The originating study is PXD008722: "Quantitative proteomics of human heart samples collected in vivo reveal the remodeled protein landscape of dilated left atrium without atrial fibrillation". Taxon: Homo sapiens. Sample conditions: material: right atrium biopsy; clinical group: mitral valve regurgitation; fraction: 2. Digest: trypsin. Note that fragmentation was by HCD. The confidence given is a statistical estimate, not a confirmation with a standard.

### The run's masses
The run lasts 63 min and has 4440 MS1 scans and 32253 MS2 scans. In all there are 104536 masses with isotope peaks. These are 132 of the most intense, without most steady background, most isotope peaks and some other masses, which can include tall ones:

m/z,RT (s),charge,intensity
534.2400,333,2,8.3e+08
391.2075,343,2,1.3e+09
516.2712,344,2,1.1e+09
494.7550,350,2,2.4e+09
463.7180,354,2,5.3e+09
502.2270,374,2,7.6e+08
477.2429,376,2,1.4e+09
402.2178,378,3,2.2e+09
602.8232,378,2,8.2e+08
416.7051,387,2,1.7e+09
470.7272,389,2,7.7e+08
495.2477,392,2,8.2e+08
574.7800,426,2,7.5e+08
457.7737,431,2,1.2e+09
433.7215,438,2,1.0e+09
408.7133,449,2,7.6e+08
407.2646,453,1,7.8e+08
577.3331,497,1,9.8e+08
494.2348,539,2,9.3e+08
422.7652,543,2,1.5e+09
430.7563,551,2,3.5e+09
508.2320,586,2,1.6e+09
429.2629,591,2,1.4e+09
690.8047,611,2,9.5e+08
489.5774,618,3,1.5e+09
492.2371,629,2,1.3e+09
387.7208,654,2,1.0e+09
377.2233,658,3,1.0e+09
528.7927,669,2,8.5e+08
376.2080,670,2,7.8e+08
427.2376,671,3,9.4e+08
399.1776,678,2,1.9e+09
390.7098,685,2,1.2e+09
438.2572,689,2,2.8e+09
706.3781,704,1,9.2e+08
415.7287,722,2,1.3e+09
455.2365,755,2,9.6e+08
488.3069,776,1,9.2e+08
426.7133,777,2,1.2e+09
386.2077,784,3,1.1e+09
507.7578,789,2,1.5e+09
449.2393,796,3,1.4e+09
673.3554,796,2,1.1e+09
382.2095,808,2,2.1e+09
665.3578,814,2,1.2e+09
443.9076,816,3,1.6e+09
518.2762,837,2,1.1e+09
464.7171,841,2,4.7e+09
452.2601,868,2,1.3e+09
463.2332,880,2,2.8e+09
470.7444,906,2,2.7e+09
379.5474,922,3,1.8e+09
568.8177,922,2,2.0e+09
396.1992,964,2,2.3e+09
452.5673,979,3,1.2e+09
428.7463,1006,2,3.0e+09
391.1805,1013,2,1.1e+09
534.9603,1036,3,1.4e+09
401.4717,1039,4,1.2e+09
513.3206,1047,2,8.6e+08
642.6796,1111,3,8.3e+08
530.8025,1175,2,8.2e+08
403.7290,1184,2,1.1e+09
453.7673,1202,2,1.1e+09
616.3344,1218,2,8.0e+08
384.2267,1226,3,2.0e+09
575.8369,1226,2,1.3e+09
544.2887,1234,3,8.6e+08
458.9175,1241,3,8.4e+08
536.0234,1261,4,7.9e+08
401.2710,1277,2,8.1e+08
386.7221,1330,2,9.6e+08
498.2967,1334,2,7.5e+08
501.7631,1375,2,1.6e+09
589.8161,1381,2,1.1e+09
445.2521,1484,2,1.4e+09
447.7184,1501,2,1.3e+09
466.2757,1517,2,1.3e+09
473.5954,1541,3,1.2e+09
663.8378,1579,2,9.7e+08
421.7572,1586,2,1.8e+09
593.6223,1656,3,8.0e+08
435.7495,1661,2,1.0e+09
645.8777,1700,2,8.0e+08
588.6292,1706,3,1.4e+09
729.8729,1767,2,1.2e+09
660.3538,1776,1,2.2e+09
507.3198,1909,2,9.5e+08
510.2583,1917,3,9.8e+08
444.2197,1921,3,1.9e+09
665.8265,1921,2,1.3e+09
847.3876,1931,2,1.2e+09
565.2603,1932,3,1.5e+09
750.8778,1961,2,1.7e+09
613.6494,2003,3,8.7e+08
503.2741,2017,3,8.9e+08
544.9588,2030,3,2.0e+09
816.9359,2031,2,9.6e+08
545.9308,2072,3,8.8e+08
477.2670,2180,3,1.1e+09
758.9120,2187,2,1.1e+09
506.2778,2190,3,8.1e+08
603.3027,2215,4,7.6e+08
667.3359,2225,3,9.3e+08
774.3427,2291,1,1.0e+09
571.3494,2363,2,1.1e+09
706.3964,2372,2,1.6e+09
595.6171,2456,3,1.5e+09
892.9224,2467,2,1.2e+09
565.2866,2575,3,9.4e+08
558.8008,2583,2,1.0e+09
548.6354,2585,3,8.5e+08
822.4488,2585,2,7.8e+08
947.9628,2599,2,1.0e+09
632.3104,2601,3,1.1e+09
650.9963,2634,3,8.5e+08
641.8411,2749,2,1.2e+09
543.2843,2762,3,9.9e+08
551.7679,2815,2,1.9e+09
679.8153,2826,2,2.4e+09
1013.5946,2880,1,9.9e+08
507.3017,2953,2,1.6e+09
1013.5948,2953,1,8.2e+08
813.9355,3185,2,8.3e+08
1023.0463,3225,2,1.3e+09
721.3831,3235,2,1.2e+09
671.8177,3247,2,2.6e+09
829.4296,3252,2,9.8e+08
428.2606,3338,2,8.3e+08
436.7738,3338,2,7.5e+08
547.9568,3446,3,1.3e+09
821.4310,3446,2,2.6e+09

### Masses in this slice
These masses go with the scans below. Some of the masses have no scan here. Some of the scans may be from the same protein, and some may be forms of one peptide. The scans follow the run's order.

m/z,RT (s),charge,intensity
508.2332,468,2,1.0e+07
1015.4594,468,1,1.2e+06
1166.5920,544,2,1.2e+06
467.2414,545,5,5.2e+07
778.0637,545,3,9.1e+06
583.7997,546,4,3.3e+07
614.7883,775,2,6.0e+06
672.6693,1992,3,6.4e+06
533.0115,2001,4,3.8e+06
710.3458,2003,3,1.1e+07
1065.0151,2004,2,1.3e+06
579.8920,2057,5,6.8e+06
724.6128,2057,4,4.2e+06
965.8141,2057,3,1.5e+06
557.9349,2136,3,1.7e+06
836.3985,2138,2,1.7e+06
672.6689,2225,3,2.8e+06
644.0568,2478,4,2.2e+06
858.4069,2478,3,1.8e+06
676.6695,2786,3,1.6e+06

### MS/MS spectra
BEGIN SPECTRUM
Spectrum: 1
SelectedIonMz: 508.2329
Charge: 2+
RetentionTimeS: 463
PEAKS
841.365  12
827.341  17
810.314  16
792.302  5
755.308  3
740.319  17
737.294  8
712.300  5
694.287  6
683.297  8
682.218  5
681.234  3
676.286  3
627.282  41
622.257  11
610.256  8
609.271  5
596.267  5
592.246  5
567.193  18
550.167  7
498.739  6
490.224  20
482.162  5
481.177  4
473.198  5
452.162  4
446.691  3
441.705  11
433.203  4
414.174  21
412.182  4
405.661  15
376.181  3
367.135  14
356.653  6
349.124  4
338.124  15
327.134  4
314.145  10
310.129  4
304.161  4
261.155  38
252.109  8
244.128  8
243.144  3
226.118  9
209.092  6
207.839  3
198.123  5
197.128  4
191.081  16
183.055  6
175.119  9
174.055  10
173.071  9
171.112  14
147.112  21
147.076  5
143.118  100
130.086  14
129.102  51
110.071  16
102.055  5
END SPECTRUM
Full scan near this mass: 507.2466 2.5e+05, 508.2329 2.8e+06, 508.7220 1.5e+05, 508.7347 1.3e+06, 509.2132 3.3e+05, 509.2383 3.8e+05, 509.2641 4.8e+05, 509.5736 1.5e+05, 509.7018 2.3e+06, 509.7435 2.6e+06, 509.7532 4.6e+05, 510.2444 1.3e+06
Top hit: GIW(+31.99)HNDNK [90%]
From: Creatine kinase M-type (CKM, P06732) (or a close relative)
Fragment matches: [(110.07, "immonium H"), (129.10, "y(1)-18"), (130.09, "y(1)-17"), (143.12, "a(2)"), (147.11, "y(1)"), (171.11, "b(2)"), (243.14, "y(2)-18"), (244.13, "y(2)-17"), (252.11, "internal HN"), (261.16, "y(2)"), (314.15, "y(5)^2"), (367.14, "internal HND"), (376.18, "y(3)"), (414.17, "y(6)-18^2"), (473.20, "y(4)-17"), (481.18, "internal HNDN"), (490.22, "y(4)"), (609.27, "y(5)-18"), (610.26, "y(5)-17"), (627.28, "y(5)"), (737.29, "b(6)-18"), (755.31, "b(6)"), (827.34, "y(6)-18")]

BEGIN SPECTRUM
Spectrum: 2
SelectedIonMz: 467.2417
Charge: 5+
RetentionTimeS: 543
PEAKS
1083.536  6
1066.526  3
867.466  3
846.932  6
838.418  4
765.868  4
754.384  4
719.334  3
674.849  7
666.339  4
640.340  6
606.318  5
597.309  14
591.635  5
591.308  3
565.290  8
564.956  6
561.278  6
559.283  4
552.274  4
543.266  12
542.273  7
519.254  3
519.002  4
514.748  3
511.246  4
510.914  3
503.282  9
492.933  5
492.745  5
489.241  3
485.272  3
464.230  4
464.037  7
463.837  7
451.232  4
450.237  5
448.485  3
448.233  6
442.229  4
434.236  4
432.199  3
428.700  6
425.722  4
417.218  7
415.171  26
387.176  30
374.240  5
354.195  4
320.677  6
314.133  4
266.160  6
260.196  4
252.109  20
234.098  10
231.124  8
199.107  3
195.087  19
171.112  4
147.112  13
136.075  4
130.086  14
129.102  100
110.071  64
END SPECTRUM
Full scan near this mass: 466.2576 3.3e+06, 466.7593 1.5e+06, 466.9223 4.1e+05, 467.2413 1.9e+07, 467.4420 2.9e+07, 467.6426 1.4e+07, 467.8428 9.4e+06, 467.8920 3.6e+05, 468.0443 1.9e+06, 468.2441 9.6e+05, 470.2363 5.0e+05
Top hit: HGGYKPTDKHKTDLNHENLK [99%]
From: Creatine kinase M-type (CKM, P06732)
Fragment matches: [(110.07, "immonium H"), (129.10, "y(1)-18"), (130.09, "y(1)-17"), (136.08, "immonium Y"), (147.11, "y(1)"), (171.11, "internal PT-28"), (195.09, "b(2)"), (199.11, "internal PT"), (234.10, "b(3)-18"), (252.11, "b(3)"), (260.20, "y(2)"), (266.16, "internal KH"), (314.13, "internal PTD"), (320.68, "y(5)^2"), (374.24, "y(3)"), (387.18, "a(4)"), (415.17, "b(4)"), (417.22, "b(11)^3"), (425.72, "y(7)-17^2"), (428.70, "b(8)^2"), (434.24, "y(7)^2"), (442.23, "internal KPTD"), (450.24, "y(11)^3"), (463.84, "precursor-17^5"), (464.04, "precursor-17^5 13C"), (485.27, "y(4)-18"), (489.24, "b(13)^3"), (492.75, "b(9)^2"), (492.93, "y(12)^3"), (503.28, "y(4)"), (542.27, "y(9)^2"), (543.27, "b(5)"), (552.27, "b(10)-18^2"), (561.28, "b(10)^2"), (564.96, "b(15)^3"), (565.29, "b(15)^3 13C"), (597.31, "y(15)^3"), (606.32, "y(10)^2"), (640.34, "y(5)"), (666.34, "y(11)-17^2"), (674.85, "y(11)^2"), (754.38, "y(6)"), (838.42, "b(15)-17^2"), (846.93, "b(15)^2"), (867.47, "y(7)"), (1083.54, "y(9)")]

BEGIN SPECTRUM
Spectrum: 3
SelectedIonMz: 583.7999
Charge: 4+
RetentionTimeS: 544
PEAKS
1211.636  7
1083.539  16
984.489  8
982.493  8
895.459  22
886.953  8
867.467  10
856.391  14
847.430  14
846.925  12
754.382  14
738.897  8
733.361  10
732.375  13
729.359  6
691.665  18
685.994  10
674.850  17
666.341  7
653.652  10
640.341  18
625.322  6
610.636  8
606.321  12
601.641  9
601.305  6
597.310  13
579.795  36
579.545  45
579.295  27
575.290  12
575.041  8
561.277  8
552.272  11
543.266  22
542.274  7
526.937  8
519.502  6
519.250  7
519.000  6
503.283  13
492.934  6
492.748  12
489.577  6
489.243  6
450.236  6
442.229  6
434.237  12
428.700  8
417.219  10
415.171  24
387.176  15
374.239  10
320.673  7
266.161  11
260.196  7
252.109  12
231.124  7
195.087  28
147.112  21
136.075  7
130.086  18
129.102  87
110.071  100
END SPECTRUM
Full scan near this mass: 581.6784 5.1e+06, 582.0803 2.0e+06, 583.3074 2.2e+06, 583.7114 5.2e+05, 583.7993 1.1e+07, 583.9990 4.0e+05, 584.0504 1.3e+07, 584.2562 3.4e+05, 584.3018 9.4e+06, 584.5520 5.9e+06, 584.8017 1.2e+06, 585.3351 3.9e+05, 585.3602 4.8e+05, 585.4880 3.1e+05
The same neutral mass as scan 2, in a different charge state and at about the same time. The peaks in common include scan 2's y(7)^2, y(9), y(9)^2, y(10)^2, y(11)^2, y(11)^3, y(12)^3 and y(15)^3.
Top hit: HGGYKPTDKHKTDLNHENLK [99%]
From: Creatine kinase M-type (CKM, P06732)
Fragment matches: [(110.07, "immonium H"), (129.10, "y(1)-18"), (130.09, "y(1)-17"), (136.08, "immonium Y"), (147.11, "y(1)"), (195.09, "b(2)"), (252.11, "b(3)"), (260.20, "y(2)"), (266.16, "internal KH"), (320.67, "y(5)^2"), (374.24, "y(3)"), (387.18, "a(4)"), (415.17, "b(4)"), (417.22, "b(11)^3"), (428.70, "b(8)^2"), (434.24, "y(7)^2"), (442.23, "internal KPTD"), (450.24, "y(11)^3"), (489.24, "b(13)^3"), (489.58, "b(13)^3 13C"), (492.75, "b(9)^2"), (492.93, "y(12)^3"), (503.28, "y(4)"), (526.94, "b(14)^3"), (542.27, "y(9)^2"), (543.27, "b(5)"), (552.27, "b(10)-18^2"), (561.28, "b(10)^2"), (579.30, "precursor-18^4"), (579.55, "precursor-17^4"), (579.80, "precursor-17^4 13C"), (597.31, "y(15)^3"), (606.32, "y(10)^2"), (610.64, "b(16)^3"), (625.32, "b(11)^2"), (640.34, "y(5)"), (653.65, "b(17)^3"), (666.34, "y(11)-17^2"), (674.85, "y(11)^2"), (691.67, "b(18)^3"), (729.36, "b(19)^3"), (732.38, "y(19)^3"), (733.36, "b(13)^2"), (738.90, "y(12)^2"), (754.38, "y(6)"), (846.93, "b(15)^2"), (847.43, "b(15)^2 13C"), (856.39, "b(8)"), (867.47, "y(7)"), (886.95, "y(15)-17^2"), (895.46, "y(15)^2"), (982.49, "y(8)"), (984.49, "b(9)"), (1083.54, "y(9)"), (1211.64, "y(10)")]

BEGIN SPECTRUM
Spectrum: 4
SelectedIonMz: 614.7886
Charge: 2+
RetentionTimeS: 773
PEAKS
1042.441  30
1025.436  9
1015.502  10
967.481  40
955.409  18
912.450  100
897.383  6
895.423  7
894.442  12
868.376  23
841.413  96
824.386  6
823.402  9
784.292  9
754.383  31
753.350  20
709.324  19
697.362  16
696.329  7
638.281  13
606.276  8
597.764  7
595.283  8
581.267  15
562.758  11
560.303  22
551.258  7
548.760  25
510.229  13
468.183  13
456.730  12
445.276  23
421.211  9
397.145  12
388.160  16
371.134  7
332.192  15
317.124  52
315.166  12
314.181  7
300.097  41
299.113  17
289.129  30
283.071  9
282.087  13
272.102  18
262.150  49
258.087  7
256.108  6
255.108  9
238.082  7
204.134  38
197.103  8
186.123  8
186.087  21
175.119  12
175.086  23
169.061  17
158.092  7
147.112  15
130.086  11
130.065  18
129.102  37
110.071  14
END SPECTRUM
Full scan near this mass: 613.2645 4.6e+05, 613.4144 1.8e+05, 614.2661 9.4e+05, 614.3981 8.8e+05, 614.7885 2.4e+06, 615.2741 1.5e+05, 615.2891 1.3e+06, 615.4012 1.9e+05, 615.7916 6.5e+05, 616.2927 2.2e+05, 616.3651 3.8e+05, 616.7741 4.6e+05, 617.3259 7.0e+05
Top hit: NW(+15.99)ASGHDLQGK [75%]
From: NADH dehydrogenase [ubiquinone] 1 alpha subcomplex subunit 7 (NDUFA7, O95182), if the peptide is right
Fragment matches: [(110.07, "immonium H"), (129.10, "y(1)-18"), (130.09, "y(1)-17"), (147.11, "y(1)"), (158.09, "internal QG-28"), (186.09, "internal QG"), (186.12, "y(2)-18"), (204.13, "y(2)"), (289.13, "a(2)"), (299.11, "b(2)-18"), (300.10, "b(2)-17"), (314.18, "y(3)-18"), (315.17, "y(3)-17"), (317.12, "b(2)"), (332.19, "y(3)"), (371.13, "b(3)-17"), (388.16, "b(3)"), (397.15, "internal SGHD"), (421.21, "y(8)^2"), (445.28, "y(4)"), (456.73, "y(9)^2"), (548.76, "y(10)-18^2"), (560.30, "y(5)"), (606.28, "precursor-17^2"), (697.36, "y(6)"), (754.38, "y(7)"), (784.29, "b(7)"), (823.40, "y(8)-18"), (824.39, "y(8)-17"), (841.41, "y(8)"), (894.44, "y(9)-18"), (895.42, "y(9)-17"), (897.38, "b(8)"), (912.45, "y(9)"), (1025.44, "b(9)")]

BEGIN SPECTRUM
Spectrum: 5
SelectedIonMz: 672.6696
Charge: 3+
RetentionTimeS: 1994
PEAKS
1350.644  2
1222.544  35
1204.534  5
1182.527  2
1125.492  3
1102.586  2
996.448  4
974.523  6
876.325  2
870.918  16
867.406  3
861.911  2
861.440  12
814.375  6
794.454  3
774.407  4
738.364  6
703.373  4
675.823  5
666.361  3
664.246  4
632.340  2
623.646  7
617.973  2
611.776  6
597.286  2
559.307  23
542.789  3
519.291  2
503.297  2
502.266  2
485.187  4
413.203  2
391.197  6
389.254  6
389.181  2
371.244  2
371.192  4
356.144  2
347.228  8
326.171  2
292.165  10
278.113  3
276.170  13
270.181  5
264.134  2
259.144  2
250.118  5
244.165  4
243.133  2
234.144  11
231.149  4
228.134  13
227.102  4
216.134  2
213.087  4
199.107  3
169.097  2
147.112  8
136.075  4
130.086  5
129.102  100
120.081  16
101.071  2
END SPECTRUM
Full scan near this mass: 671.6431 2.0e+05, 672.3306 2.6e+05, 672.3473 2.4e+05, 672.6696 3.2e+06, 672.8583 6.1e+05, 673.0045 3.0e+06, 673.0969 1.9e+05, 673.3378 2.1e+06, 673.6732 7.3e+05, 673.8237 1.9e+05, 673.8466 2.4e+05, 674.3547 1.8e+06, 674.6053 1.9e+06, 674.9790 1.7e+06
Top hit: unidentified

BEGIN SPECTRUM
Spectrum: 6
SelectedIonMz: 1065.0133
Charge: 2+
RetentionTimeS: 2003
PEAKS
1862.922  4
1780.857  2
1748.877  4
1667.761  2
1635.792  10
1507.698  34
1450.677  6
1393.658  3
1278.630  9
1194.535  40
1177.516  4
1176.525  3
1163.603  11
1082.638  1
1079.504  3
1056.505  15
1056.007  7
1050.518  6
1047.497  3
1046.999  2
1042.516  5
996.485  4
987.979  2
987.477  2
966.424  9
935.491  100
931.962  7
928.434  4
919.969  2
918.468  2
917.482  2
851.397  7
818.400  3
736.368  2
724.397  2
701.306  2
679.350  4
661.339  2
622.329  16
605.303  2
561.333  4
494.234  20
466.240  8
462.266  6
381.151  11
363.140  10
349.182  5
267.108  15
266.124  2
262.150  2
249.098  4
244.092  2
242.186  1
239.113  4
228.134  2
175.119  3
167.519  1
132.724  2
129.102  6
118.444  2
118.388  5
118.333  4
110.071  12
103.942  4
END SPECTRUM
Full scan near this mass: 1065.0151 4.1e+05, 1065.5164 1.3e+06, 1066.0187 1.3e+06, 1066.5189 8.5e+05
Top hit: HENLKGGDDLDPNYVLSSR [99%]
From: Creatine kinase M-type (CKM, P06732)
Fragment matches: [(110.07, "immonium H"), (175.12, "y(1)"), (228.13, "internal NL"), (239.11, "a(2)"), (242.19, "internal LK"), (244.09, "internal EN"), (249.10, "b(2)-18"), (262.15, "y(2)"), (267.11, "b(2)"), (349.18, "y(3)"), (363.14, "b(3)-18"), (381.15, "b(3)"), (462.27, "y(4)"), (466.24, "a(4)"), (494.23, "b(4)"), (561.33, "y(5)"), (605.30, "b(5)-17"), (622.33, "b(5)"), (661.34, "b(6)-18"), (679.35, "b(6)"), (724.40, "y(6)"), (736.37, "b(7)"), (818.40, "y(15)^2"), (851.40, "b(8)"), (917.48, "y(8)-18"), (918.47, "y(8)-17"), (931.96, "y(17)^2"), (935.49, "y(8)"), (966.42, "b(9)"), (987.48, "y(18)-18^2"), (987.98, "y(18)-17^2"), (996.49, "y(18)^2"), (1050.52, "y(9)"), (1056.01, "precursor-18^2"), (1056.51, "precursor-17^2"), (1079.50, "b(10)"), (1163.60, "y(10)"), (1176.53, "b(11)-18"), (1177.52, "b(11)-17"), (1194.54, "b(11)"), (1278.63, "y(11)"), (1393.66, "y(12)"), (1450.68, "y(13)"), (1507.70, "y(14)"), (1635.79, "y(15)"), (1667.76, "b(15)"), (1748.88, "y(16)"), (1780.86, "b(16)"), (1862.92, "y(17)")]

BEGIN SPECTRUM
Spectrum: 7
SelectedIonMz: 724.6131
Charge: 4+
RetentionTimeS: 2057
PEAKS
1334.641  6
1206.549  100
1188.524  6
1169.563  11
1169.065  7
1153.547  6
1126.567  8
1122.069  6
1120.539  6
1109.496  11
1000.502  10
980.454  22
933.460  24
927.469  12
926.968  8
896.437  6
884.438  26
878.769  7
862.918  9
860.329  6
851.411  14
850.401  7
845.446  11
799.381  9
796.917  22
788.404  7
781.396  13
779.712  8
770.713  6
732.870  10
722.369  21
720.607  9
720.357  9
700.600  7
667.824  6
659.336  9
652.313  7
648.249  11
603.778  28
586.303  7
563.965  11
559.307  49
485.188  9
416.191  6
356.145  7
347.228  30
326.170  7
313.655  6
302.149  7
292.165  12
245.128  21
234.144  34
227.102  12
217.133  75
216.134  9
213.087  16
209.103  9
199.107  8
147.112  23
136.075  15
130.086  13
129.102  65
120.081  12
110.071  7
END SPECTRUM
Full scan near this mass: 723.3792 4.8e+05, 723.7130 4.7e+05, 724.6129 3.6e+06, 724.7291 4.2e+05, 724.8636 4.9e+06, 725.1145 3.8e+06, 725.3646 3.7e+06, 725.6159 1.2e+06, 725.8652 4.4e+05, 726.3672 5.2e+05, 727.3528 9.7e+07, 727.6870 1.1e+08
Top hit: PFGNTHNKFKLNYKPEEEYPDLSK [99%]
From: Creatine kinase M-type (CKM, P06732)
Fragment matches: [(110.07, "immonium H"), (120.08, "immonium F"), (129.10, "y(1)-18"), (130.09, "y(1)-17"), (136.08, "immonium Y"), (147.11, "y(1)"), (199.11, "internal PE-28"), (213.09, "internal PD"), (216.13, "y(2)-18"), (217.13, "a(2)"), (227.10, "internal PE"), (234.14, "y(2)"), (245.13, "b(2)"), (292.17, "internal YK"), (302.15, "b(3)"), (326.17, "internal PDL"), (347.23, "y(3)"), (356.15, "internal PEE"), (416.19, "b(4)"), (485.19, "internal PEEE"), (559.31, "y(5)"), (563.97, "b(14)^3"), (586.30, "b(10)^2"), (603.78, "y(10)^2"), (648.25, "internal PEEEY"), (667.82, "y(11)^2"), (720.36, "precursor-17^4"), (720.61, "precursor-17^4 13C"), (722.37, "y(6)"), (779.71, "b(19)^3"), (781.40, "b(13)^2"), (845.45, "b(14)^2"), (850.40, "b(21)^3"), (851.41, "y(7)"), (862.92, "y(14)^2"), (884.44, "y(22)^3"), (896.44, "b(8)"), (926.97, "y(15)^2"), (927.47, "y(15)^2 13C"), (933.46, "y(23)^3"), (980.45, "y(8)"), (1000.50, "y(16)^2"), (1109.50, "y(9)"), (1169.07, "b(19)^2"), (1169.56, "b(19)^2 13C"), (1206.55, "y(10)"), (1334.64, "y(11)")]

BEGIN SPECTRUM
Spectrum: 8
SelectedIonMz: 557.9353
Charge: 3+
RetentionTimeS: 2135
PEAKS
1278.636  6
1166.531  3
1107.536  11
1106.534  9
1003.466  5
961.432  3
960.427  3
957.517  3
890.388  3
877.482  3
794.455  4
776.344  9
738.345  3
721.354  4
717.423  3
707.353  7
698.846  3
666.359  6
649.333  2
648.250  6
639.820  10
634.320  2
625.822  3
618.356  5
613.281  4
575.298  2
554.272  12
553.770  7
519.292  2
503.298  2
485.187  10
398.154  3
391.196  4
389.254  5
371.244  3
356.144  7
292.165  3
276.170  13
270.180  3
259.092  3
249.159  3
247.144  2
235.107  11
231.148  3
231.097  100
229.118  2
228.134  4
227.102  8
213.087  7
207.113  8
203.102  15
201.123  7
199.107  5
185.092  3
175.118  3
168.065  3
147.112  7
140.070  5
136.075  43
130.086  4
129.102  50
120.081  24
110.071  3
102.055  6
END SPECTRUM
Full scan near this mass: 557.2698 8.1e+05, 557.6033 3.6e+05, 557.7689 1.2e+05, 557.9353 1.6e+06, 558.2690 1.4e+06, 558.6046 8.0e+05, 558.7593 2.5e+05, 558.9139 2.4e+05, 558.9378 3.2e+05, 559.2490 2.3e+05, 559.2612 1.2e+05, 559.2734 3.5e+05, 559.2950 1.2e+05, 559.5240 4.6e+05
Top hit: FKLNYKPEEEYPD [99%]
From: Creatine kinase M-type (CKM, P06732)
Fragment matches: [(102.06, "immonium E"), (120.08, "immonium F"), (136.08, "immonium Y"), (199.11, "internal PE-28"), (213.09, "y(2)-18"), (227.10, "internal PE"), (228.13, "internal LN"), (231.10, "y(2)"), (259.09, "internal EE"), (276.17, "b(2)"), (292.17, "internal YK"), (356.14, "internal PEE"), (371.24, "b(3)-18"), (389.25, "b(3)"), (391.20, "internal LNY"), (485.19, "internal PEEE"), (503.30, "b(4)"), (519.29, "internal KLNY"), (575.30, "b(9)^2"), (639.82, "b(10)^2"), (648.25, "internal PEEEY"), (649.33, "b(5)-17"), (666.36, "b(5)"), (721.35, "b(11)^2"), (794.46, "b(6)"), (1278.64, "b(10)")]

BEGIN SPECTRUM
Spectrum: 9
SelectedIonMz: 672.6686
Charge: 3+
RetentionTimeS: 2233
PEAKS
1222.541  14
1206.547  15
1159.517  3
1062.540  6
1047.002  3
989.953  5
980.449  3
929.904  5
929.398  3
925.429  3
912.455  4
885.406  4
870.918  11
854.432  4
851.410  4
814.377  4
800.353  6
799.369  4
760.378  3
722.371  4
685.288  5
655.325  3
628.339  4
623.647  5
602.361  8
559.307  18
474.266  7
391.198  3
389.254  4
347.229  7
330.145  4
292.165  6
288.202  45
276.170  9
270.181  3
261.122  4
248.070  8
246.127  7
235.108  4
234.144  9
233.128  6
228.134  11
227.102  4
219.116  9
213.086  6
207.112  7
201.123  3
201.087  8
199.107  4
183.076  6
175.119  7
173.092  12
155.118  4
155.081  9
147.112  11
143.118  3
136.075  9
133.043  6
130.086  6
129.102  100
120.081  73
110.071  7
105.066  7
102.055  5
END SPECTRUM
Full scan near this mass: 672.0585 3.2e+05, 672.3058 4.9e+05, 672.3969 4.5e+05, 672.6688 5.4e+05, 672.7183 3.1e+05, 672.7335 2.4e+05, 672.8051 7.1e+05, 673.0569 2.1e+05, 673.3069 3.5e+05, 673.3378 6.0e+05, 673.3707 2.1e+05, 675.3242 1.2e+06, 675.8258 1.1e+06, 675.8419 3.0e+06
Against scan 7, this peptide measures about 879.44 Da lighter. The peaks in common include scan 7's y(1), y(2), y(3), y(5), y(6), y(7) and y(8).
Top hit: FKLNYKP(+15.99)EEEYPDLSK [70%]
From: Creatine kinase M-type (CKM, P06732), if the peptide is right
Fragment matches: [(102.06, "immonium E"), (120.08, "immonium F"), (129.10, "y(1)-18"), (130.09, "y(1)-17"), (136.08, "immonium Y"), (147.11, "y(1)"), (234.14, "y(2)"), (276.17, "b(2)"), (347.23, "y(3)"), (389.25, "b(3)"), (391.20, "internal LNY"), (559.31, "y(5)"), (623.65, "y(15)^3"), (722.37, "y(6)"), (814.38, "y(13)^2"), (851.41, "y(7)"), (870.92, "y(14)^2"), (980.45, "y(8)"), (1222.54, "y(10)")]

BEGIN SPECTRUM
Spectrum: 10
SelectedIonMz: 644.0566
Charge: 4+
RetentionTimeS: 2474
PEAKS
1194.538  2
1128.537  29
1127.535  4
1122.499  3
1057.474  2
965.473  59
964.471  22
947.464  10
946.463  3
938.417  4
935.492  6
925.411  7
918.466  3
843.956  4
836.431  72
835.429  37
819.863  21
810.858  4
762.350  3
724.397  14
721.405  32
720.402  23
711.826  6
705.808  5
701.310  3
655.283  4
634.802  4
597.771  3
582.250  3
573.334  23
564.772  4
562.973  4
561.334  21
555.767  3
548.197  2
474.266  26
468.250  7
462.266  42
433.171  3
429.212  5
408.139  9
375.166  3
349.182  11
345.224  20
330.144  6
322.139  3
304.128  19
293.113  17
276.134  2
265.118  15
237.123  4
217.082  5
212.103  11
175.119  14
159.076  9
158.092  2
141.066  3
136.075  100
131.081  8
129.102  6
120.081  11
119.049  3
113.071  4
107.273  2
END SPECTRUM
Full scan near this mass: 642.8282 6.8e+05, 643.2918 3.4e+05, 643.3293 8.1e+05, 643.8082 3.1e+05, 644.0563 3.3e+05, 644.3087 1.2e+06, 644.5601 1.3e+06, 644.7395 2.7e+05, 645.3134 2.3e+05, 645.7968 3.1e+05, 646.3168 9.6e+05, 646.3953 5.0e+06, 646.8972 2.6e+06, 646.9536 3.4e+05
Against scan 6, this peptide measures about 444.19 Da heavier. The peaks in common include scan 6's y(1), y(3), y(4), y(5), y(6) and y(8). Shifted by that mass: scan 6's b(4) to 938.42 (b(8) here).
Top hit: TDLN(+0.98)HENLKGGDDLDPNYVLSSR [85%]; alternatively TDLNHEN(+0.98)LKGGDDLDPNYVLSSR [10%]
From: Creatine kinase M-type (CKM, P06732)
Fragment matches for the first candidate: [(136.08, "immonium Y"), (158.09, "y(1)-17"), (175.12, "y(1)"), (217.08, "b(2)"), (349.18, "y(3)"), (375.17, "internal PNY"), (462.27, "y(4)"), (468.25, "y(8)^2"), (561.33, "y(5)"), (582.25, "b(5)"), (705.81, "b(13)^2"), (724.40, "y(6)"), (762.35, "b(14)^2"), (810.86, "b(15)-18^2"), (819.86, "b(15)^2"), (918.47, "y(8)-17"), (925.41, "b(17)^2"), (935.49, "y(8)"), (938.42, "b(8)")]

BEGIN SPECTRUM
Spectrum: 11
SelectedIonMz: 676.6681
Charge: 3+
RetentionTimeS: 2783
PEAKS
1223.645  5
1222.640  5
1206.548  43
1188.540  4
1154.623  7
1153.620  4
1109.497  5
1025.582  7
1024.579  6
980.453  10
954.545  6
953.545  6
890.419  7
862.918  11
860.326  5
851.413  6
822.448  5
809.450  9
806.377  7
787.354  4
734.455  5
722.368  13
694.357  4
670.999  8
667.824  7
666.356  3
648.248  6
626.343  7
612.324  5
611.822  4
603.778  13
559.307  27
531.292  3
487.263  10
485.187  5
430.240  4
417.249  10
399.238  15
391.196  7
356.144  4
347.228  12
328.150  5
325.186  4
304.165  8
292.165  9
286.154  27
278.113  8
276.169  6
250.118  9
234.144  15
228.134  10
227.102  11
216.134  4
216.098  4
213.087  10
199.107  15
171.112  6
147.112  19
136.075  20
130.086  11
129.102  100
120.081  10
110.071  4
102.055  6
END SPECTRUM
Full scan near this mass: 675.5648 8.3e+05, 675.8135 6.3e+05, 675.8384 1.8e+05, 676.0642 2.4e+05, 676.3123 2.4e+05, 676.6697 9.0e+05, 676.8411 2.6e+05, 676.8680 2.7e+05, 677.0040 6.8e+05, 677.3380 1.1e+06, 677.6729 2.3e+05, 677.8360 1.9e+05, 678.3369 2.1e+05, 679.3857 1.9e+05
Relative to scan 7, this peptide measures about 867.44 Da lighter. Recurring here: that scan's y(6), y(7), y(8), y(9), y(10), y(10)^2, y(11)^2 and y(14)^2.
Top hit: (+27.99)-FKLNYKPEEEYPDLSK [85%]
From: Creatine kinase M-type (CKM, P06732)
Fragment matches: [(102.06, "immonium E"), (120.08, "immonium F"), (129.10, "y(1)-18"), (130.09, "y(1)-17"), (136.08, "immonium Y"), (147.11, "y(1)"), (199.11, "internal PE-28"), (213.09, "internal PD"), (216.13, "y(2)-18"), (227.10, "internal PE"), (228.13, "internal LN"), (234.14, "y(2)"), (250.12, "internal NY-28"), (276.17, "a(2)"), (278.11, "internal NY"), (286.15, "b(2)-18"), (292.17, "internal YK"), (304.17, "b(2)"), (347.23, "y(3)"), (356.14, "internal PEE"), (391.20, "internal LNY"), (399.24, "b(3)-18"), (417.25, "b(3)"), (485.19, "internal PEEE"), (531.29, "b(4)"), (559.31, "y(5)"), (603.78, "y(10)^2"), (648.25, "internal PEEEY"), (666.36, "a(5)"), (667.82, "y(11)^2"), (671.00, "precursor-17^3"), (694.36, "b(5)"), (722.37, "y(6)"), (806.38, "y(13)^2"), (822.45, "b(6)"), (851.41, "y(7)"), (862.92, "y(14)^2"), (980.45, "y(8)"), (1109.50, "y(9)"), (1188.54, "y(10)-18"), (1206.55, "y(10)")]

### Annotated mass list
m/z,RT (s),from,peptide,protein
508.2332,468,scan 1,GIW(+31.99)HNDNK,CKM (or a close relative)
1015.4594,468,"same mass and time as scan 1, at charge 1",GIW(+31.99)HNDNK,CKM (or a close relative)
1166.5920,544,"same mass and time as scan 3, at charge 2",HGGYKPTDKHKTDLNHENLK,CKM
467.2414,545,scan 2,HGGYKPTDKHKTDLNHENLK,CKM
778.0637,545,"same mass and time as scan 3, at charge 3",HGGYKPTDKHKTDLNHENLK,CKM
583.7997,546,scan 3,HGGYKPTDKHKTDLNHENLK,CKM
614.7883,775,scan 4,NW(+15.99)ASGHDLQGK (uncertain),"NDUFA7, if the peptide is right"
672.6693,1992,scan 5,no label,-
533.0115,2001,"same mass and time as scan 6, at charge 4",HENLKGGDDLDPNYVLSSR,CKM
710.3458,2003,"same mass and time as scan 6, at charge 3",HENLKGGDDLDPNYVLSSR,CKM
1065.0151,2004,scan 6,HENLKGGDDLDPNYVLSSR,CKM
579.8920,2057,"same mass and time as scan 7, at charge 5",PFGNTHNKFKLNYKPEEEYPDLSK,CKM
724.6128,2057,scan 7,PFGNTHNKFKLNYKPEEEYPDLSK,CKM
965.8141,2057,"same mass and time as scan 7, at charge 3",PFGNTHNKFKLNYKPEEEYPDLSK,CKM
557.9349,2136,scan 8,FKLNYKPEEEYPD,CKM
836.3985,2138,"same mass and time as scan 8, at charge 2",FKLNYKPEEEYPD,CKM
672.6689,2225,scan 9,FKLNYKP(+15.99)EEEYPDLSK (uncertain),"CKM, if the peptide is right"
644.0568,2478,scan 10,TDLN(+0.98)HENLKGGDDLDPNYVLSSR (site uncertain),CKM
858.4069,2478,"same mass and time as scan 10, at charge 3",TDLN(+0.98)HENLKGGDDLDPNYVLSSR (site uncertain),CKM
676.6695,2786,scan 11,(+27.99)-FKLNYKPEEEYPDLSK,CKM

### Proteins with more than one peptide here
- Scans 1, 2, 3, 6, 7, 8, 10 and 11: 7 peptides of Creatine kinase M-type (CKM, P06732). These scans cover residues 2-25, 97-130 and 216-223 of its 381 residues. 1 of the peptides could also come from a close relative. Scan 9 may belong here too.